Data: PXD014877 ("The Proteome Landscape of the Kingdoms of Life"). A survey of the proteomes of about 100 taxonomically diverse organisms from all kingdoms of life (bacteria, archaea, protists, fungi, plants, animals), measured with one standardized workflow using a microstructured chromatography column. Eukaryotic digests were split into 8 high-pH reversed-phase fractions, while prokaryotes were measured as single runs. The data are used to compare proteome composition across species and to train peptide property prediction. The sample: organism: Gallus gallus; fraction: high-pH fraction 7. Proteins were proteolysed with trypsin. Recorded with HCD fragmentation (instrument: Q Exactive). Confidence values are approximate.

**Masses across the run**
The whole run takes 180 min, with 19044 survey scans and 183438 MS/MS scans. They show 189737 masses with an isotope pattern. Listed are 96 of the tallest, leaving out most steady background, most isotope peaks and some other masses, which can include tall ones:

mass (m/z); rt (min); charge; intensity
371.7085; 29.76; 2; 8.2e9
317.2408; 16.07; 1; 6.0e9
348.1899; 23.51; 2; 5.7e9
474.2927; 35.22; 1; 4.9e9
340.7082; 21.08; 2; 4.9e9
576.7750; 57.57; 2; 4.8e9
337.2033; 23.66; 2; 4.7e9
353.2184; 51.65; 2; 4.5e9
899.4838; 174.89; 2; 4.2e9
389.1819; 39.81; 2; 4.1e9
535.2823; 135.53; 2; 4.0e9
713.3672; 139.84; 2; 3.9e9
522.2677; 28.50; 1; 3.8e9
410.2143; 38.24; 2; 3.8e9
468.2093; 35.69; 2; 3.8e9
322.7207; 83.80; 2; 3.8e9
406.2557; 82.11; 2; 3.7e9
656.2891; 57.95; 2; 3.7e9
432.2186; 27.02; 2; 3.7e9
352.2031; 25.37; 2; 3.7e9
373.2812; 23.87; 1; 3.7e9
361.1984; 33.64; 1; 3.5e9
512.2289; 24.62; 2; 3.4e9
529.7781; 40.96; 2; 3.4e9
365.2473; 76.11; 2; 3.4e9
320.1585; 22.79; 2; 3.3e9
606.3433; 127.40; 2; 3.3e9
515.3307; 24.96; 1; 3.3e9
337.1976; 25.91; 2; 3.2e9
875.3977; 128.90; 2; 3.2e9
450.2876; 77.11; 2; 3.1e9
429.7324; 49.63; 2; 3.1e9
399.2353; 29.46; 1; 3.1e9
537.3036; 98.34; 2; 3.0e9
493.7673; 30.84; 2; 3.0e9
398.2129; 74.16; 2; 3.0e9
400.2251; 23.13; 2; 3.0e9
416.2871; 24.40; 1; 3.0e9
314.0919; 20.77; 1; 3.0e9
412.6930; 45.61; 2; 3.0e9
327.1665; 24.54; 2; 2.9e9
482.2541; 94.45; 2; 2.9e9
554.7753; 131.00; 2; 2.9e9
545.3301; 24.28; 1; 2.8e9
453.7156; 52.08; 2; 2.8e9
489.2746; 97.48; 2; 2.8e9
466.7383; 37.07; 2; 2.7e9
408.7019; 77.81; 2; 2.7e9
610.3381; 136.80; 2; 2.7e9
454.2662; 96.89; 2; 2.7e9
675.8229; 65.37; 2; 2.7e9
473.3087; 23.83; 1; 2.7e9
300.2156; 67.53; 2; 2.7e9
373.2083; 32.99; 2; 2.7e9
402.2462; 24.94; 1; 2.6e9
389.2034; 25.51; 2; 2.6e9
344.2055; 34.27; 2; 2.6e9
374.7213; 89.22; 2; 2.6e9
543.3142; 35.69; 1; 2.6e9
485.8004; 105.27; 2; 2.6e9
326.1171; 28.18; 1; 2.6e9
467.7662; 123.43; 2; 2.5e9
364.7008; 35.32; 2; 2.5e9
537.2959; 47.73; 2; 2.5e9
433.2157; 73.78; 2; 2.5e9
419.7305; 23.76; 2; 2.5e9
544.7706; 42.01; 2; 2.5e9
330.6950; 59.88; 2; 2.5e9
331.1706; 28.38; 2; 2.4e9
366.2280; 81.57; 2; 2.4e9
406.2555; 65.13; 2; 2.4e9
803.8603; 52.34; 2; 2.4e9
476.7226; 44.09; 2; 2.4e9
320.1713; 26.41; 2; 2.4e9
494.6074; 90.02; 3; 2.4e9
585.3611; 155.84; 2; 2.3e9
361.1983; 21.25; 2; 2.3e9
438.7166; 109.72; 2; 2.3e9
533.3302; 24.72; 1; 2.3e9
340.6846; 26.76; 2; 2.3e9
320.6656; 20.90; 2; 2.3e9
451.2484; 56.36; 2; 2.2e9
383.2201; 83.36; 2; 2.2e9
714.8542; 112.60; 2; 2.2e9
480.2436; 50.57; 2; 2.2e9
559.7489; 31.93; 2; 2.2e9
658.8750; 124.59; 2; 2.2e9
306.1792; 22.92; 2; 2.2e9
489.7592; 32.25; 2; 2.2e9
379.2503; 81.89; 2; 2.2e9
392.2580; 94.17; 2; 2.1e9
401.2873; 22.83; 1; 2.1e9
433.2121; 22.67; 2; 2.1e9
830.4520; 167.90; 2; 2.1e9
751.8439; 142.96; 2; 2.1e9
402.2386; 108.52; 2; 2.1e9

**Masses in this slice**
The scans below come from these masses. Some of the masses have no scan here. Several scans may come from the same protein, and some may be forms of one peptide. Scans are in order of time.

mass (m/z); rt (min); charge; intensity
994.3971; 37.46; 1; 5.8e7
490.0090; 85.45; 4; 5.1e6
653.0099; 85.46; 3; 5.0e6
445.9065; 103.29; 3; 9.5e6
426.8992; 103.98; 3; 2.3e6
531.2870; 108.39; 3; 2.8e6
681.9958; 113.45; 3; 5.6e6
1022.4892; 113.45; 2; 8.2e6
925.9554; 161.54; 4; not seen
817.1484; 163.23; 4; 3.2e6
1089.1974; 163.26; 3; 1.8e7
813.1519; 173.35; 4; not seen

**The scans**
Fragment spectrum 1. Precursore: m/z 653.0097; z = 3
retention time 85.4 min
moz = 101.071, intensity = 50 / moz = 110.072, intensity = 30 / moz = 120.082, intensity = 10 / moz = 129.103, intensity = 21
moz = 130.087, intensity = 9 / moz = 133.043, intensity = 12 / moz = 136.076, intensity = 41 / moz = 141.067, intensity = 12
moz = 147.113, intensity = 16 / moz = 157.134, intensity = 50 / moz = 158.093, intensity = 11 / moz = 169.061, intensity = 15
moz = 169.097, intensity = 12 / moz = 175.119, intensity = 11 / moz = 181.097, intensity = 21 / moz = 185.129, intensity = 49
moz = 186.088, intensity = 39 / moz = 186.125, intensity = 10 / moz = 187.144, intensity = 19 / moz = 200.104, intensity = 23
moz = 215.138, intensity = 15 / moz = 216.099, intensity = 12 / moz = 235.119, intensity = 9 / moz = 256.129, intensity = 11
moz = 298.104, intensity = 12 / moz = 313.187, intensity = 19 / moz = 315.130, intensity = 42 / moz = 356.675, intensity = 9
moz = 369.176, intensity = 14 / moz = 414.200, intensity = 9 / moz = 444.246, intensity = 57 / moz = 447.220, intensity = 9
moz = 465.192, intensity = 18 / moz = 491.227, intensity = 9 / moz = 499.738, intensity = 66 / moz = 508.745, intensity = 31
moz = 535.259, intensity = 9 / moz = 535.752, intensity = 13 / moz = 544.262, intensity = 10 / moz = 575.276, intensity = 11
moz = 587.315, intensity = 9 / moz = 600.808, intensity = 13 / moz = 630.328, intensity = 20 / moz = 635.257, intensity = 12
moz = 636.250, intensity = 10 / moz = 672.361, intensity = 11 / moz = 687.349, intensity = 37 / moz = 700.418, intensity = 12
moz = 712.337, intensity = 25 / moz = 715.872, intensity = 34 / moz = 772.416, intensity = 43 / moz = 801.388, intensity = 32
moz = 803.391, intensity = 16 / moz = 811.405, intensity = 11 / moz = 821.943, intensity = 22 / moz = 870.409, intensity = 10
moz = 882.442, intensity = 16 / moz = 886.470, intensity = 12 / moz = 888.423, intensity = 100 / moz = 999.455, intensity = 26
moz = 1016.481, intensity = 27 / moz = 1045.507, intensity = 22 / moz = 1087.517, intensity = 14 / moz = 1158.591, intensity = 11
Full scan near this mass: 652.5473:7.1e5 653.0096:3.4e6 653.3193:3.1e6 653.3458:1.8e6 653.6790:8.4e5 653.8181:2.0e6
Proposed sequence: ANEVISK(+57.02)LYAVHQEGNK
Match probability: 0.90
From: T-complex protein 1 subunit theta (CCT8, Q6EE31)
Ion assignments:
101.071 Imm-Q
772.416 y13^2+
315.130 b3
136.076 Imm-Y
186.088 b2
715.872 y12^2+
110.072 Imm-H
712.337 y6
821.943 y14^2+
1045.507 y9
129.103 y1-H2O
882.442 y8
147.113 y1
169.061 b2-NH3
298.104 b3-NH3
886.470 y15^2+
1158.591 y10
672.361 y11^2+
575.276 y5
158.093 a2
811.405 y7
130.087 y1-NH3
356.675 y6^2+
447.220 y4
414.200 b4

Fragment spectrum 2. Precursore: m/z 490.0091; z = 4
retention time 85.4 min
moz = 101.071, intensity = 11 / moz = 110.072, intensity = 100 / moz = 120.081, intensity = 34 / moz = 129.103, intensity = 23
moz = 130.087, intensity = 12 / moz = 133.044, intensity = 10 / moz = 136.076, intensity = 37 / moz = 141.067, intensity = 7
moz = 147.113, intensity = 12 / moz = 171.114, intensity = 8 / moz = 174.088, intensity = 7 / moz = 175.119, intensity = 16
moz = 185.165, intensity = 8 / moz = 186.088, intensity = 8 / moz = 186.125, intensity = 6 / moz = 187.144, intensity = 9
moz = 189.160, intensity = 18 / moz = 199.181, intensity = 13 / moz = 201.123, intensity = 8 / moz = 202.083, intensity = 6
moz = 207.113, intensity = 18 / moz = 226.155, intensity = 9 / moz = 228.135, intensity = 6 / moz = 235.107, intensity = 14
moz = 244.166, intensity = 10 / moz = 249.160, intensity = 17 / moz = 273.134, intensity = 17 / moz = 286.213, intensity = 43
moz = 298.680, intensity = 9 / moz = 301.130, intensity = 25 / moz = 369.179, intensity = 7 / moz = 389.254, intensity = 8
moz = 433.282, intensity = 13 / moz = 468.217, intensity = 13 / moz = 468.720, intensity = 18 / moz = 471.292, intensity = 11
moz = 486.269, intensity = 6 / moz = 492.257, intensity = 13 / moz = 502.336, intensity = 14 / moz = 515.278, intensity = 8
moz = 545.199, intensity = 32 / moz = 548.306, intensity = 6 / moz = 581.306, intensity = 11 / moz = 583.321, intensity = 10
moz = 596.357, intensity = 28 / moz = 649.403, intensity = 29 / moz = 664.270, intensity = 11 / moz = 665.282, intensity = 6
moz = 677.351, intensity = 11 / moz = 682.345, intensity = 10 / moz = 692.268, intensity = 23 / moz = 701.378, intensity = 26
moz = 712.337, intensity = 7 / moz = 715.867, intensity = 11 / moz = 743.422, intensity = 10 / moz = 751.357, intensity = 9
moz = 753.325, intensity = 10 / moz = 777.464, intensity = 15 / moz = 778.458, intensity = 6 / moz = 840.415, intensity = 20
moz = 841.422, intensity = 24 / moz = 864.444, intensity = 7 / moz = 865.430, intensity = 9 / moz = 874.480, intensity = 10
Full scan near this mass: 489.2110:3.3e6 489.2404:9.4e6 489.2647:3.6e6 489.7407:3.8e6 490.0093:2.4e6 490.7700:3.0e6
Proposed sequence: ANEVISK(+57.02)LYAVHQEGNK
Match probability: 0.30
From: T-complex protein 1 subunit theta (CCT8, Q6EE31), if the peptide is right
Ion assignments:
110.072 Imm-H
136.076 Imm-Y
129.103 y1-H2O
840.415 b15-NH3^2+
147.113 y1
130.087 y1-NH3
101.071 Imm-Q
715.867 y12^2+
865.430 y8-NH3
186.088 b2
515.278 y13^3+
712.337 y6
864.444 y8-H2O
548.306 y14^3+

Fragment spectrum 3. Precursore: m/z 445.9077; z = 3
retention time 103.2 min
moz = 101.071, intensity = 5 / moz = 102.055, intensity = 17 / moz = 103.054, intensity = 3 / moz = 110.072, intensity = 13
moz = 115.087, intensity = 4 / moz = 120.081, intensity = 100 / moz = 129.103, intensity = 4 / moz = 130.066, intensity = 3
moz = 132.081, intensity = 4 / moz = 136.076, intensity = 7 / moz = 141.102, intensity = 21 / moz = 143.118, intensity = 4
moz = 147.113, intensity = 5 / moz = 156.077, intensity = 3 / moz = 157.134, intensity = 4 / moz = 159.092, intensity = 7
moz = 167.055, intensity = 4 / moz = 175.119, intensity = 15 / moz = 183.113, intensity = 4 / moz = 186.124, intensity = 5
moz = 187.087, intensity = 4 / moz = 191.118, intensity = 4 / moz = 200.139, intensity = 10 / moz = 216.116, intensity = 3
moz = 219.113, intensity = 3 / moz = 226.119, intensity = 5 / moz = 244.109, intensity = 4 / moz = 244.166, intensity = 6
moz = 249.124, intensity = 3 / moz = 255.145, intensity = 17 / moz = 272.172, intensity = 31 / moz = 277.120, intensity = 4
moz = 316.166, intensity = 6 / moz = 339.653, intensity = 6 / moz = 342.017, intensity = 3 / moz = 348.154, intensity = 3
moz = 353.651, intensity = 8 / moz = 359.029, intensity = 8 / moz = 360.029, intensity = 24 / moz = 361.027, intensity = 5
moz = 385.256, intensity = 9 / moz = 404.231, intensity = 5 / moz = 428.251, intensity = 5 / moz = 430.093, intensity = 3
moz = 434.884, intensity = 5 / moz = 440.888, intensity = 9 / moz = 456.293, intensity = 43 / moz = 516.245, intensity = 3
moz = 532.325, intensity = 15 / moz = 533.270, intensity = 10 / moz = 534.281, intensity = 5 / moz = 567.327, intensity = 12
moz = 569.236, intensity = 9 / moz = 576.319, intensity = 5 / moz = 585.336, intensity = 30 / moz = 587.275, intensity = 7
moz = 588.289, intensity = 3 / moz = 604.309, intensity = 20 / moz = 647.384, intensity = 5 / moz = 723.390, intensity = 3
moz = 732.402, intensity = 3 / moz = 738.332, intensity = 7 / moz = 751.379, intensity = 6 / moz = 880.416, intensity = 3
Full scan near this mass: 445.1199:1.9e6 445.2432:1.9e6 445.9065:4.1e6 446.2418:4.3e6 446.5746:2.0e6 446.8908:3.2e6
Proposed sequence: K(+57.02)FAEAFEAIPR
Match probability: 0.70
Lower-ranked matches: (+57.02)-KFAEAFEAIPR, probability 0.20
The fragments leave the site open.
From: T-complex protein 1 subunit theta (CCT8, Q6EE31)
Ion assignments (best match):
120.081 Imm-F
456.293 y4
272.172 y2
585.336 y5
604.309 b5
102.055 Imm-E
255.145 y2-NH3
175.119 y1
567.327 y5-H2O
533.270 b4
385.256 y3
751.379 b6
316.166 b2-NH3
404.231 b3
576.319 a5
277.120 internal-FE
191.118 internal-FA-CO
732.402 y6
249.124 internal-FE-CO
348.154 internal-FAE
516.245 b4-NH3
880.416 b7
219.113 internal-FA

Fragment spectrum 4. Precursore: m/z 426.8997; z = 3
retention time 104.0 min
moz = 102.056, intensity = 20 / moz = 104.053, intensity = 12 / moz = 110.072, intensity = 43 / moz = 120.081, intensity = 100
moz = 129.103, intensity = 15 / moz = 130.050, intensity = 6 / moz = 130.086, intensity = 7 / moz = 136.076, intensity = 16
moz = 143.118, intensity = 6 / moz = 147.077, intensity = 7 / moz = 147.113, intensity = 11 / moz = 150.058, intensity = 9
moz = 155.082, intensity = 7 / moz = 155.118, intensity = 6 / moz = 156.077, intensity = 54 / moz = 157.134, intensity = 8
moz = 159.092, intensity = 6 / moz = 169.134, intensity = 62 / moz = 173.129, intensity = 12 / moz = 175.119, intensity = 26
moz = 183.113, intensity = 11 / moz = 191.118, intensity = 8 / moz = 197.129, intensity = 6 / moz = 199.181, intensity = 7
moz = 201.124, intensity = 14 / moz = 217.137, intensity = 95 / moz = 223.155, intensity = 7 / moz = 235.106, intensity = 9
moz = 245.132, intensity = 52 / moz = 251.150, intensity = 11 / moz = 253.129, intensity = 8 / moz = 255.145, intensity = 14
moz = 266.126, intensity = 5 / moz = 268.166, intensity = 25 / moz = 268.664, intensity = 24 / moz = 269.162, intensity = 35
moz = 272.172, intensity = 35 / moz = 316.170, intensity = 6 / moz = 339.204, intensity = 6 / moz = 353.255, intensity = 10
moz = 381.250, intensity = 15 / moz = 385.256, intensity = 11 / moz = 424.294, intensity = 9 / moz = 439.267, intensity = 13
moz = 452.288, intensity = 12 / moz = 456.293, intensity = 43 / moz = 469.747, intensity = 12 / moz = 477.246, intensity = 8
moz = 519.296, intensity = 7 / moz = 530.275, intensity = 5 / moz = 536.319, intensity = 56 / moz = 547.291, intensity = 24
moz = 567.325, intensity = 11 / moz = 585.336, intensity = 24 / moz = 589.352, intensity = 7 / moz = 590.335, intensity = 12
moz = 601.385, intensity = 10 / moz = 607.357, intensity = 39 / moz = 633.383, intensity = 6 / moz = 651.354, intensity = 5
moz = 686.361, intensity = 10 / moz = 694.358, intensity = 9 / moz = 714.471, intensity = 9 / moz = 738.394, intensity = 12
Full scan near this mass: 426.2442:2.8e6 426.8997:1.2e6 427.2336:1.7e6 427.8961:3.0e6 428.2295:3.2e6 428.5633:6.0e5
Proposed sequence: KFAEAFEAIPR
Match probability: 0.99
From: T-complex protein 1 subunit theta (CCT8, Q6EE31)
Ion assignments:
120.081 Imm-F
456.293 y4
272.172 y2
175.119 y1
585.336 y5
547.291 b5
102.056 Imm-E
255.145 y2-NH3
439.267 y4-NH3
567.325 y5-H2O
385.256 y3
694.358 b6
519.296 a5

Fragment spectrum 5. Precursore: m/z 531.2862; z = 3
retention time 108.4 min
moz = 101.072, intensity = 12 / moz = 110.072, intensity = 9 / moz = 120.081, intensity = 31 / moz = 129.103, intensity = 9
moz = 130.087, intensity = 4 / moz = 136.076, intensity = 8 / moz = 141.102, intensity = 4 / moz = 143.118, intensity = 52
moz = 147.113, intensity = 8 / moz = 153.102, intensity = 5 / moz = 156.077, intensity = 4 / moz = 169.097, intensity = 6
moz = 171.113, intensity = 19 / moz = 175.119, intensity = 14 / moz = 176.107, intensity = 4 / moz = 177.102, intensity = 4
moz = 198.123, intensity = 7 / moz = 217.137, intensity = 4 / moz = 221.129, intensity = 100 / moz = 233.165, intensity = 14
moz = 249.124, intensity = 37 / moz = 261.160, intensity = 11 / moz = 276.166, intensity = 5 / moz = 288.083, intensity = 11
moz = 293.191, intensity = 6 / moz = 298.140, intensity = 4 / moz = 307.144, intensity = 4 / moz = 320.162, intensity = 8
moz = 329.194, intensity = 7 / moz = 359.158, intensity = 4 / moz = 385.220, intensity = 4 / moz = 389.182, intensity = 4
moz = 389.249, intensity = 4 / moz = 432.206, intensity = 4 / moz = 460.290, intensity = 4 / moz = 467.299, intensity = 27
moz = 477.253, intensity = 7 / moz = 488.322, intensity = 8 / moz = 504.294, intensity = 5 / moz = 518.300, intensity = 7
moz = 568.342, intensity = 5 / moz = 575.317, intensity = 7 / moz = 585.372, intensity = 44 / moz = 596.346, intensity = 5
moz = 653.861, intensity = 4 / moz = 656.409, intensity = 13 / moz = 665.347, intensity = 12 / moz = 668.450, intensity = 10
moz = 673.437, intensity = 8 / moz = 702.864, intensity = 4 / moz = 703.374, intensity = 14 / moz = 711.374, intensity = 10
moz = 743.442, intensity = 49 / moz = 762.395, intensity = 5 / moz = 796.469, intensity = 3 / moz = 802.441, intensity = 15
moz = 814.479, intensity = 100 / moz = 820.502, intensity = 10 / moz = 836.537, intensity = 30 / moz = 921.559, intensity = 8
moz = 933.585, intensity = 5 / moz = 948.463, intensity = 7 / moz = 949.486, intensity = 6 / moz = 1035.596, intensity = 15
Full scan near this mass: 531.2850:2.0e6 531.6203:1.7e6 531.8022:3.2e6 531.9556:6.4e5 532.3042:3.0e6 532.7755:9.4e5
Proposed sequence: AVDDGVNTFK(+57.02)VLTR
Match probability: 0.90
From: T-complex protein 1 subunit theta (CCT8, Q6EE31)
Ion assignments:
143.118 a2
120.081 Imm-F
171.113 b2
1035.596 y8
175.119 y1
656.409 y5-NH3
288.083 internal-DDG
820.502 y6
711.374 y12^2+
921.559 y7
488.322 y4
673.437 y5
518.300 y8^2+
276.166 y2
596.346 y10^2+
153.102 b2-H2O
389.249 y3
702.864 y12-NH3^2+
653.861 y11^2+

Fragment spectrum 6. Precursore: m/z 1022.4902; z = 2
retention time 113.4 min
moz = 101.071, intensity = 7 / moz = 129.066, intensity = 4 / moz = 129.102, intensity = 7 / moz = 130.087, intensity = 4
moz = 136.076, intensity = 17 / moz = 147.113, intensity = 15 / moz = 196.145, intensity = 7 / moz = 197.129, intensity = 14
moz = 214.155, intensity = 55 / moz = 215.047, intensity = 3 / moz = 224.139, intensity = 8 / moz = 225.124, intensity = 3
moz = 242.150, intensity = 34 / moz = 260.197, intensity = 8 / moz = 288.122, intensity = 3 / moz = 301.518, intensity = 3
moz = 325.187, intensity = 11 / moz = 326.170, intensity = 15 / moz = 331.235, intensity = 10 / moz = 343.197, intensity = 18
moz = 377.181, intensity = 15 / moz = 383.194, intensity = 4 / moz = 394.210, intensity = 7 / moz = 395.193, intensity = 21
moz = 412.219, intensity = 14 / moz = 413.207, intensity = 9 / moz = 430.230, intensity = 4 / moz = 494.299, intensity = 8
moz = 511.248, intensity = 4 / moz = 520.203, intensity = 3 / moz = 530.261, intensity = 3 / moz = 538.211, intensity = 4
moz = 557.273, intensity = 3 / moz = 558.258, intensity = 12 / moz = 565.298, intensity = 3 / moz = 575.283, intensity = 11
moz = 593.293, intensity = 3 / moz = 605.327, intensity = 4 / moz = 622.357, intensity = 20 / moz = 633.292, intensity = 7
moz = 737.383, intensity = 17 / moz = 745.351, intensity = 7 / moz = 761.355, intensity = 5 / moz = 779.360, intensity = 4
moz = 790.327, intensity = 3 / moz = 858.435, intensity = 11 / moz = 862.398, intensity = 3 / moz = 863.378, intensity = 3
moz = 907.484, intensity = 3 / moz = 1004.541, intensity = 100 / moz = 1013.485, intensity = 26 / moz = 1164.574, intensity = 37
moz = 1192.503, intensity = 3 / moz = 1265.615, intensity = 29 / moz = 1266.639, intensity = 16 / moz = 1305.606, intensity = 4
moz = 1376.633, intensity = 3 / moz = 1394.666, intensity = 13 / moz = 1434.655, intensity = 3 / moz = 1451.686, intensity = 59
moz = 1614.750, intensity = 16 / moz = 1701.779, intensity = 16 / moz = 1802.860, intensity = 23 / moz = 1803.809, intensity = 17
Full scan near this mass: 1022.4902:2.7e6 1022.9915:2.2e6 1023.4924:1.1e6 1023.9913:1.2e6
Proposed sequence: QITSYGETC(+57.02)PGLDQYAIK
Match probability: 0.99
From: T-complex protein 1 subunit theta (CCT8, Q6EE31)
Ion assignments:
1004.541 y9
1451.686 y13
214.155 a2
1164.574 y10
242.150 b2
1265.615 y11
1013.485 precursor-H2O^2+
622.357 y5
343.197 b3
737.383 y6
136.076 Imm-Y
1614.750 y14
1701.779 y15
147.113 y1
326.170 b3-NH3
412.219 b4-H2O
1394.666 y12
325.187 b3-H2O
575.283 b5-H2O
331.235 y3
413.207 b4-NH3
494.299 y4
260.197 y2
224.139 b2-H2O
101.071 a1
129.102 y1-H2O
633.292 b6-NH3
383.194 internal-PGLD
605.327 y5-NH3
130.087 y1-NH3
511.248 internal-PGLDQ
779.360 b7
430.230 b4
907.484 y8
863.378 b8-NH3
1434.655 y13-NH3
862.398 b8-H2O
225.124 b2-NH3
288.122 internal-GET
565.298 a5
593.293 b5

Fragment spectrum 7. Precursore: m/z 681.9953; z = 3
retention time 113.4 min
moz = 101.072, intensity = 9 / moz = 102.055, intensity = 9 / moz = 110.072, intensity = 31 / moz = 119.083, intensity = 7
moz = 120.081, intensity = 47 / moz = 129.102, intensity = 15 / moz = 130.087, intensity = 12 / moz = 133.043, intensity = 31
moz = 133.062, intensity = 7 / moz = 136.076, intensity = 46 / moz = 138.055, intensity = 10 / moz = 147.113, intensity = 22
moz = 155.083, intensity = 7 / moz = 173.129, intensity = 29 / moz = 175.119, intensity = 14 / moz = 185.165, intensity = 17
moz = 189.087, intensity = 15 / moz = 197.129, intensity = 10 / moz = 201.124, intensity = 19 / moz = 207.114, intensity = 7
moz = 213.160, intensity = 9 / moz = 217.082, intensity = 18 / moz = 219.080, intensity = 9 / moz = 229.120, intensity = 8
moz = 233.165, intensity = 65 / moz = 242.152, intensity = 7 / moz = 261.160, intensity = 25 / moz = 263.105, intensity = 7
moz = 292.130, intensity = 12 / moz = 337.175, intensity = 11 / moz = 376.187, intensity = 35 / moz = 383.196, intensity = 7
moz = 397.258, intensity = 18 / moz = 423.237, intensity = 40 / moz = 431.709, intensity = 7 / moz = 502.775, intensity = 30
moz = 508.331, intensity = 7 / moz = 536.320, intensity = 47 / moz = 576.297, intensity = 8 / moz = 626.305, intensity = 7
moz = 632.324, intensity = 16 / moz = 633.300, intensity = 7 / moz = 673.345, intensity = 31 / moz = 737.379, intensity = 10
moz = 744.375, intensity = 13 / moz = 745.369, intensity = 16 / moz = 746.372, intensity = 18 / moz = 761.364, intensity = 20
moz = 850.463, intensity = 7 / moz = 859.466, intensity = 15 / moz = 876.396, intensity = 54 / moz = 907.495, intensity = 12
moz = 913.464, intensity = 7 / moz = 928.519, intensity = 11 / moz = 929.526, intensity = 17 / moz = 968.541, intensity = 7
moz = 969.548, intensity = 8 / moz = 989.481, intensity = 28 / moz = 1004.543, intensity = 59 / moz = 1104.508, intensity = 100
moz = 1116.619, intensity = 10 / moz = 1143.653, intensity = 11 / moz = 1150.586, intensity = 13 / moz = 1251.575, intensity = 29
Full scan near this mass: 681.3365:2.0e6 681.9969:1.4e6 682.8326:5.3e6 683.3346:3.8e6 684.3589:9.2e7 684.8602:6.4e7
The same neutral mass as scan 6, in a different charge state and at about the same time. The peaks in common include scan 6's b2, y1, y6, y8 and y9.
Proposed sequence: QITSYGETC(+57.02)PGLDQYAIK
Match probability: 0.90
From: T-complex protein 1 subunit theta (CCT8, Q6EE31)
Ion assignments:
1004.543 y9
136.076 Imm-Y
133.043 Imm-C(cam)
502.775 y9^2+
147.113 y1
129.102 y1-H2O
907.495 y8
130.087 y1-NH3
737.379 y6
102.055 Imm-E
101.072 a1
850.463 y7
633.300 b6-NH3
242.152 b2
Looks chimeric with: IFDIDEAEEGVK/2 at m/z 682.83, with b2 261.160, b3 376.187, y6 632.324, y7 761.364, y8 876.396, y9 989.481, y10 1104.508, y11 1251.575

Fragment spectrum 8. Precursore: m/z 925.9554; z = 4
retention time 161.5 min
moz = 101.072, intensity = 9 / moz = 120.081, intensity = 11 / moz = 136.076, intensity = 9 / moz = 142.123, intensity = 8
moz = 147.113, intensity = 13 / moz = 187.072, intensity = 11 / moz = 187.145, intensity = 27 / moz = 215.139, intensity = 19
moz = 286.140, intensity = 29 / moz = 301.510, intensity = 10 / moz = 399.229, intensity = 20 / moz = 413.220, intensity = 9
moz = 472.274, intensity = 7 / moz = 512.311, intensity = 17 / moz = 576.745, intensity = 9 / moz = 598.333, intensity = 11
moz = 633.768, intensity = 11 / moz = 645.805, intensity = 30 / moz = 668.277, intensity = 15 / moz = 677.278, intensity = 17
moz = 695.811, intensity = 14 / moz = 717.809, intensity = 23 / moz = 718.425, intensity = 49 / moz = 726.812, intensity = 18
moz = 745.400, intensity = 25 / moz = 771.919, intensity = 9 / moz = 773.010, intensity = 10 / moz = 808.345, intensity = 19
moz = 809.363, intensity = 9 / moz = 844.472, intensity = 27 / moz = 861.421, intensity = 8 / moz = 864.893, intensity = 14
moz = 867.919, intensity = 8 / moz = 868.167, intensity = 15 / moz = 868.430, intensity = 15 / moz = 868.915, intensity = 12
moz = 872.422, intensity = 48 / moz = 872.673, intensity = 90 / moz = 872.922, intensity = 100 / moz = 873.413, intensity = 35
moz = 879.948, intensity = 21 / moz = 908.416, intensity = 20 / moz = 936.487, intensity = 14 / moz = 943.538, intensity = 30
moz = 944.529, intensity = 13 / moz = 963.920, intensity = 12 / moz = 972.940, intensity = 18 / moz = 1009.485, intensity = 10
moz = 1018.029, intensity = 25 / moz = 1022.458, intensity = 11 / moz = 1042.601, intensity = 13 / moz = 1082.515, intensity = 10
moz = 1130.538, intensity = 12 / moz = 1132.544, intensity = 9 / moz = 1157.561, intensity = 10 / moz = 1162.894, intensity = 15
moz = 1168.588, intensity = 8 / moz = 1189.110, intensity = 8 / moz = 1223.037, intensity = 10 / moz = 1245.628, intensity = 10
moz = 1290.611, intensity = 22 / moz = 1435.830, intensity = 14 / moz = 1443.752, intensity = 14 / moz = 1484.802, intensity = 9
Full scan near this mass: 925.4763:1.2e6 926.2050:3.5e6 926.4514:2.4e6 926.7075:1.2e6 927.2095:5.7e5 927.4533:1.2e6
Proposed sequence: LTPPTLEEMGHC(+57.02)NSVYLSEVGDTQVVVFK(+57.02)HEK
Match probability: 0.35
From: T-complex protein 1 subunit theta (CCT8, Q6EE31), if the peptide is right
Ion assignments:
872.922 y30^4+ 2nd isotope
872.673 y30^4+ isotope
872.422 y30^4+
943.538 y7
286.140 internal-EVG
187.145 a2
844.472 y6
745.400 y5
1018.029 y17^2+
879.948 y15^2+
215.139 b2
1162.894 y30^3+
1443.752 y12
936.487 y16^2+
1042.601 y8
147.113 y1
1130.538 y29^3+
598.333 y4
120.081 Imm-F
413.220 y3
136.076 Imm-Y
101.072 Imm-Q
771.919 y13^2+
472.274 y7^2+

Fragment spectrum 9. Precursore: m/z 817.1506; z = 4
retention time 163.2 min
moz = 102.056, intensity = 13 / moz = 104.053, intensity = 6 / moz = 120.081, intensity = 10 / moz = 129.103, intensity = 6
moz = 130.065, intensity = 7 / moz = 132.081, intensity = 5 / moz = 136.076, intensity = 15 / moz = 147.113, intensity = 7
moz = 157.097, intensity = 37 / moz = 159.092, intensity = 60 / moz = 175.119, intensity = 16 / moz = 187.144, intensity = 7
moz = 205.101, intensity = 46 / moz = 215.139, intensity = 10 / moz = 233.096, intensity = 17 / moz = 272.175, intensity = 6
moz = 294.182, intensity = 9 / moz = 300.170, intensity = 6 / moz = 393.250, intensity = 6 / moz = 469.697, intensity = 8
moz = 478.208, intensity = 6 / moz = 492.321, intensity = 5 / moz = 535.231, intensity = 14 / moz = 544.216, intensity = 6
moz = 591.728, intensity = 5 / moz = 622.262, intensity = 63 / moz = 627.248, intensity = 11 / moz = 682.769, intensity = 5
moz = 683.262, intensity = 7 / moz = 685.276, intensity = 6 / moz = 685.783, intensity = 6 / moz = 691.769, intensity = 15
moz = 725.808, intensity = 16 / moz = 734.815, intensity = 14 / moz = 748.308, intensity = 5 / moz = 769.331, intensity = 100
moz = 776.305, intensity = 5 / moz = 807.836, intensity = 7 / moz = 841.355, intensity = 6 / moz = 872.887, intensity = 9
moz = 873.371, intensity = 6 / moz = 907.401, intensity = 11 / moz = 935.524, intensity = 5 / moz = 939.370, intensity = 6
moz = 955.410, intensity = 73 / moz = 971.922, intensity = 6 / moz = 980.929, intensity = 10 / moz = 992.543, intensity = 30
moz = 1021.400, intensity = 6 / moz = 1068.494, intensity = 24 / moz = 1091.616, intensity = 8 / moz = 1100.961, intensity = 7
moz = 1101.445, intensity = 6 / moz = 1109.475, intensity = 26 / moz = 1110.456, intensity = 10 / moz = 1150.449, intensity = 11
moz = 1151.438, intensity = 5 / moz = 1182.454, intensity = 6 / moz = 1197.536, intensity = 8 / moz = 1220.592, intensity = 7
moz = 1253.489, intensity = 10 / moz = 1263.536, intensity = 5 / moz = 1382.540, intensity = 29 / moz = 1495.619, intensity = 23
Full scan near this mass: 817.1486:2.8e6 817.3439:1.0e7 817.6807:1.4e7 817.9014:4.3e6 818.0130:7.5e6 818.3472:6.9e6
Proposed sequence: LTPPTLEEM(+15.99)GHC(+57.02)NSVYLSEVGDTQVVVFK
Match probability: 0.85
From: T-complex protein 1 subunit theta (CCT8, Q6EE31)
Ion assignments:
992.543 y9
136.076 Imm-Y
102.056 Imm-E
120.081 Imm-F
215.139 b2
294.182 y2
1091.616 y10
147.113 y1
187.144 a2
393.250 y3
104.053 Imm-M
129.103 y1-H2O
935.524 y8
492.321 y4

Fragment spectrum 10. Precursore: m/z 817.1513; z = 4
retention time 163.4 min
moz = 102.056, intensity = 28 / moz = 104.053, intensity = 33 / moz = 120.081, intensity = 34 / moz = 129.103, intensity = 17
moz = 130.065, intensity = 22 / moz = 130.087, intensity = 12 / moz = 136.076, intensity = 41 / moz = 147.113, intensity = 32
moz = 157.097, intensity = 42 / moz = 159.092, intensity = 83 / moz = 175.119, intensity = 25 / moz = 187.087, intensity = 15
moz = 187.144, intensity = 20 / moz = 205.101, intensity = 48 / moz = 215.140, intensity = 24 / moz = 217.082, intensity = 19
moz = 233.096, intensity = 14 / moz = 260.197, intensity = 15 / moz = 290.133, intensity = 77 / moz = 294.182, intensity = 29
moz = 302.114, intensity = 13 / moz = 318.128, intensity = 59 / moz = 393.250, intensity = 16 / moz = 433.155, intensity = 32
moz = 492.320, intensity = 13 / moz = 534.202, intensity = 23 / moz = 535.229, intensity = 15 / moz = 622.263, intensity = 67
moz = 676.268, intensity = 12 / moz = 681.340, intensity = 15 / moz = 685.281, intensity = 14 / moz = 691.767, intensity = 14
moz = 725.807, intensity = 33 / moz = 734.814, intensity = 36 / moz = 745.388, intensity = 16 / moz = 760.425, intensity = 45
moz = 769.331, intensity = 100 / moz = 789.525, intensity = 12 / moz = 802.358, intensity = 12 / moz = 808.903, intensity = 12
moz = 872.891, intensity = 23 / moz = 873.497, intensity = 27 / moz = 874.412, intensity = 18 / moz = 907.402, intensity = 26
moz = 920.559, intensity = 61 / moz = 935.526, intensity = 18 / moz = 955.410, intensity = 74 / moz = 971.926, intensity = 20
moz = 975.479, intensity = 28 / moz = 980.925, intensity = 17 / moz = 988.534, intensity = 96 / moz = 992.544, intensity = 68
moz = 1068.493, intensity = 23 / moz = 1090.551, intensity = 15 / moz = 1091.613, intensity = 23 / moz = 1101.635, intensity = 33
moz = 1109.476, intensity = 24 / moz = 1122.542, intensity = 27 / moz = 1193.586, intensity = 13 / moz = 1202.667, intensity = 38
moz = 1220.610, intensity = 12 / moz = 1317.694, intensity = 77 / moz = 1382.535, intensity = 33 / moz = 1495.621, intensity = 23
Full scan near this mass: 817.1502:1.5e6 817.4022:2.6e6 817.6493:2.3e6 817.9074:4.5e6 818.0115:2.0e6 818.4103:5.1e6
The same precursor as scan 9 and at about the same time. Recurring here: that scan's b2, y1, y2, y3, y4, y8, y9 and y10.
Proposed sequence: LTPPTLEEM(+15.99)GHC(+57.02)NSVYLSEVGDTQVVVFK
Match probability: 0.80
From: T-complex protein 1 subunit theta (CCT8, Q6EE31), if the peptide is right
Ion assignments:
992.544 y9
136.076 Imm-Y
120.081 Imm-F
104.053 Imm-M
147.113 y1
294.182 y2
102.056 Imm-E
215.140 b2
1091.613 y10
187.144 a2
935.526 y8
129.103 y1-H2O
393.250 y3
492.320 y4
130.087 y1-NH3

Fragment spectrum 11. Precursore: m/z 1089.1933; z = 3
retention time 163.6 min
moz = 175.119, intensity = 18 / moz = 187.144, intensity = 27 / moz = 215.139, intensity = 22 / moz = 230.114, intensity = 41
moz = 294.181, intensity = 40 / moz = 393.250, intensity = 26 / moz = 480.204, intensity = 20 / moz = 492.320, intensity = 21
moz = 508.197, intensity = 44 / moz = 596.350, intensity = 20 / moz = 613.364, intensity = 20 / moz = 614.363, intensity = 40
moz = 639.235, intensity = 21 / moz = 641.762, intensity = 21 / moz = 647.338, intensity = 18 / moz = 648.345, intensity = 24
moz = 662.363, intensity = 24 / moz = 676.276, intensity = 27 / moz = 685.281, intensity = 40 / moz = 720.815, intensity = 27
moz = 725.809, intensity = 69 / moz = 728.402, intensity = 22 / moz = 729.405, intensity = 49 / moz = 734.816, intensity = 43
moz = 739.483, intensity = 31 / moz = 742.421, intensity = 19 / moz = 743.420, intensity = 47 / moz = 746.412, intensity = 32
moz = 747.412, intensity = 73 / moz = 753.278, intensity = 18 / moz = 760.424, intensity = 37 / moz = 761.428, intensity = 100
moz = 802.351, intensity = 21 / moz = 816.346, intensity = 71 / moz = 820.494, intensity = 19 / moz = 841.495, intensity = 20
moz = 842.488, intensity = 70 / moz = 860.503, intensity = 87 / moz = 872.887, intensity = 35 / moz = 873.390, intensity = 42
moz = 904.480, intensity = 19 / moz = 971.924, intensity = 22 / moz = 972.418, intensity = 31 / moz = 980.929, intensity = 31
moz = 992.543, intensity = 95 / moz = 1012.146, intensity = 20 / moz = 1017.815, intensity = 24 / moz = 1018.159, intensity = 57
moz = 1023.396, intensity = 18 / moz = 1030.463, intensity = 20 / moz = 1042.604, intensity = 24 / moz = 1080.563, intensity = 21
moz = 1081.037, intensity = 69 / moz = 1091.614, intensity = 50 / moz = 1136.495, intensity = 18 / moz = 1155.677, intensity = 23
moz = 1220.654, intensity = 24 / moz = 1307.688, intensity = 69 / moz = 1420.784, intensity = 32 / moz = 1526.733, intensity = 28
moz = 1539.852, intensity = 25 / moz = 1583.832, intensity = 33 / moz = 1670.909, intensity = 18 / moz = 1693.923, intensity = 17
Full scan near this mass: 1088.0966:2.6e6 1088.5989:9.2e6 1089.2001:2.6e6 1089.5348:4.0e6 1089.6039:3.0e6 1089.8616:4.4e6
Same neutral mass as scan 9, at another charge and at about the same time. Recurring here: scan 9's b2, y2, y3, y4, y9 and y10.
Proposed sequence: LTPPTLEEM(+15.99)GHC(+57.02)NSVYLSEVGDTQVVVFK
Match probability: 0.90
From: T-complex protein 1 subunit theta (CCT8, Q6EE31)
Ion assignments:
992.543 y9
1307.688 y12
1018.159 y27^3+ isotope
1091.614 y10
294.181 y2
1583.832 y14
1420.784 y13
187.144 a2
393.250 y3
1220.654 y11
1017.815 y27^3+
215.139 b2
492.320 y4
820.494 y7

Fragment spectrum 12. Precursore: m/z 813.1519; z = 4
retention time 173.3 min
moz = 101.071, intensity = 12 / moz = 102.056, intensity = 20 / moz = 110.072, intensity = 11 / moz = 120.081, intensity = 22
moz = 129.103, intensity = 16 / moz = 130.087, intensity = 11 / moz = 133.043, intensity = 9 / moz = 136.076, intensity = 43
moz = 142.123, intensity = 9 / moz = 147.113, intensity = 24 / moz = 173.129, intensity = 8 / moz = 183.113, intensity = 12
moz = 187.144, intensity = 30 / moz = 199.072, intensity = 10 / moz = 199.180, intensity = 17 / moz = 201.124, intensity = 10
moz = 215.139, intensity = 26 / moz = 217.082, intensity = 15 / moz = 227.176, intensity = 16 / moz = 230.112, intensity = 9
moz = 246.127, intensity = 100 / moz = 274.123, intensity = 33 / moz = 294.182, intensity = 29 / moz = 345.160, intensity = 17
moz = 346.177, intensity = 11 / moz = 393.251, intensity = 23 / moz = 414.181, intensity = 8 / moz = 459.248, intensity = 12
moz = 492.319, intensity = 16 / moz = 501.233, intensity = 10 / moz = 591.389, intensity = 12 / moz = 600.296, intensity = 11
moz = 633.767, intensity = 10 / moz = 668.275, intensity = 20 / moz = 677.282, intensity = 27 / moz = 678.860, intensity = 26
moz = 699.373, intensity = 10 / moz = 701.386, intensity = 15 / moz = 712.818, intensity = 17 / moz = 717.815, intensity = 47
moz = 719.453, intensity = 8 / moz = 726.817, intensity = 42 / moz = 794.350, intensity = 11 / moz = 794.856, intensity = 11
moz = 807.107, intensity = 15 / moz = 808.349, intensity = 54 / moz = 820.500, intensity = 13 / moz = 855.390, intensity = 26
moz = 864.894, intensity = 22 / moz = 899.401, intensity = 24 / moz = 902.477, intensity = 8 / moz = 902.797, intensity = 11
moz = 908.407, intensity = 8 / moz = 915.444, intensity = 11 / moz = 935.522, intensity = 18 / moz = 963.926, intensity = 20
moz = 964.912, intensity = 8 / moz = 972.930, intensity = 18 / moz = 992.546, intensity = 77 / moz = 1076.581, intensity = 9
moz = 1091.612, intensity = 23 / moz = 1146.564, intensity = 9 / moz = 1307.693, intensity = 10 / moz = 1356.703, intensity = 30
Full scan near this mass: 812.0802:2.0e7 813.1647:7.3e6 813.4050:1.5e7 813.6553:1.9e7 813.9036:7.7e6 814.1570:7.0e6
Compared with scan 11, the neutral mass is about 15.98 Da lighter. Recurring here: scan 11's b2, y2, y3, y4, y7, y9, y10 and y12.
Proposed sequence: LTPPTLEEMGHC(+57.02)NSVYLSEVGDTQVVVFK
Match probability: 0.85
From: T-complex protein 1 subunit theta (CCT8, Q6EE31)
Ion assignments:
992.546 y9
136.076 Imm-Y
187.144 a2
294.182 y2
215.139 b2
147.113 y1
393.251 y3
1091.612 y10
120.081 Imm-F
102.056 Imm-E
935.522 y8
492.319 y4
129.103 y1-H2O
820.500 y7
591.389 y5
101.071 Imm-Q
130.087 y1-NH3
110.072 Imm-H
1307.693 y12
133.043 Imm-C(cam)
719.453 y6
Looks chimeric with: C(+57.02)IASLNGDPAVHGFIVQLPLDSDKPINTEK/4 at m/z 812.92, with b2 274.123, b3 345.160, y6 701.386, y10 1146.564, y12 1356.703

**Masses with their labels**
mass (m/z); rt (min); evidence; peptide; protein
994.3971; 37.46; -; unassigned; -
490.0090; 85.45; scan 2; ANEVISK(+57.02)LYAVHQEGNK (only a guess); CCT8, if the peptide is right
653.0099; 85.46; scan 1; ANEVISK(+57.02)LYAVHQEGNK; CCT8
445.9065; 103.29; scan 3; K(+57.02)FAEAFEAIPR (site uncertain); CCT8
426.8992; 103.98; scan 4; KFAEAFEAIPR; CCT8
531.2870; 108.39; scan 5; AVDDGVNTFK(+57.02)VLTR; CCT8
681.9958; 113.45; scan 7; QITSYGETC(+57.02)PGLDQYAIK; CCT8
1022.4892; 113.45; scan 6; QITSYGETC(+57.02)PGLDQYAIK; CCT8
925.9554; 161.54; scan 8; LTPPTLEEMGHC(+57.02)NSVYLSEVGDTQVVVFK(+57.02)HEK (only a guess); CCT8, if the peptide is right
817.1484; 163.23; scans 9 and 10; LTPPTLEEM(+15.99)GHC(+57.02)NSVYLSEVGDTQVVVFK; CCT8
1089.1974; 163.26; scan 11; LTPPTLEEM(+15.99)GHC(+57.02)NSVYLSEVGDTQVVVFK; CCT8
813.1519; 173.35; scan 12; LTPPTLEEMGHC(+57.02)NSVYLSEVGDTQVVVFK; CCT8

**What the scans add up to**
- Scans 1, 3, 4, 5, 6, 7, 9, 11 and 12: 5 peptides of T-complex protein 1 subunit theta (CCT8, Q6EE31). These scans cover residues 336-364, 391-404, 422-450 and 460-476 of its 548 residues. Scans 2, 8 and 10 may belong here too.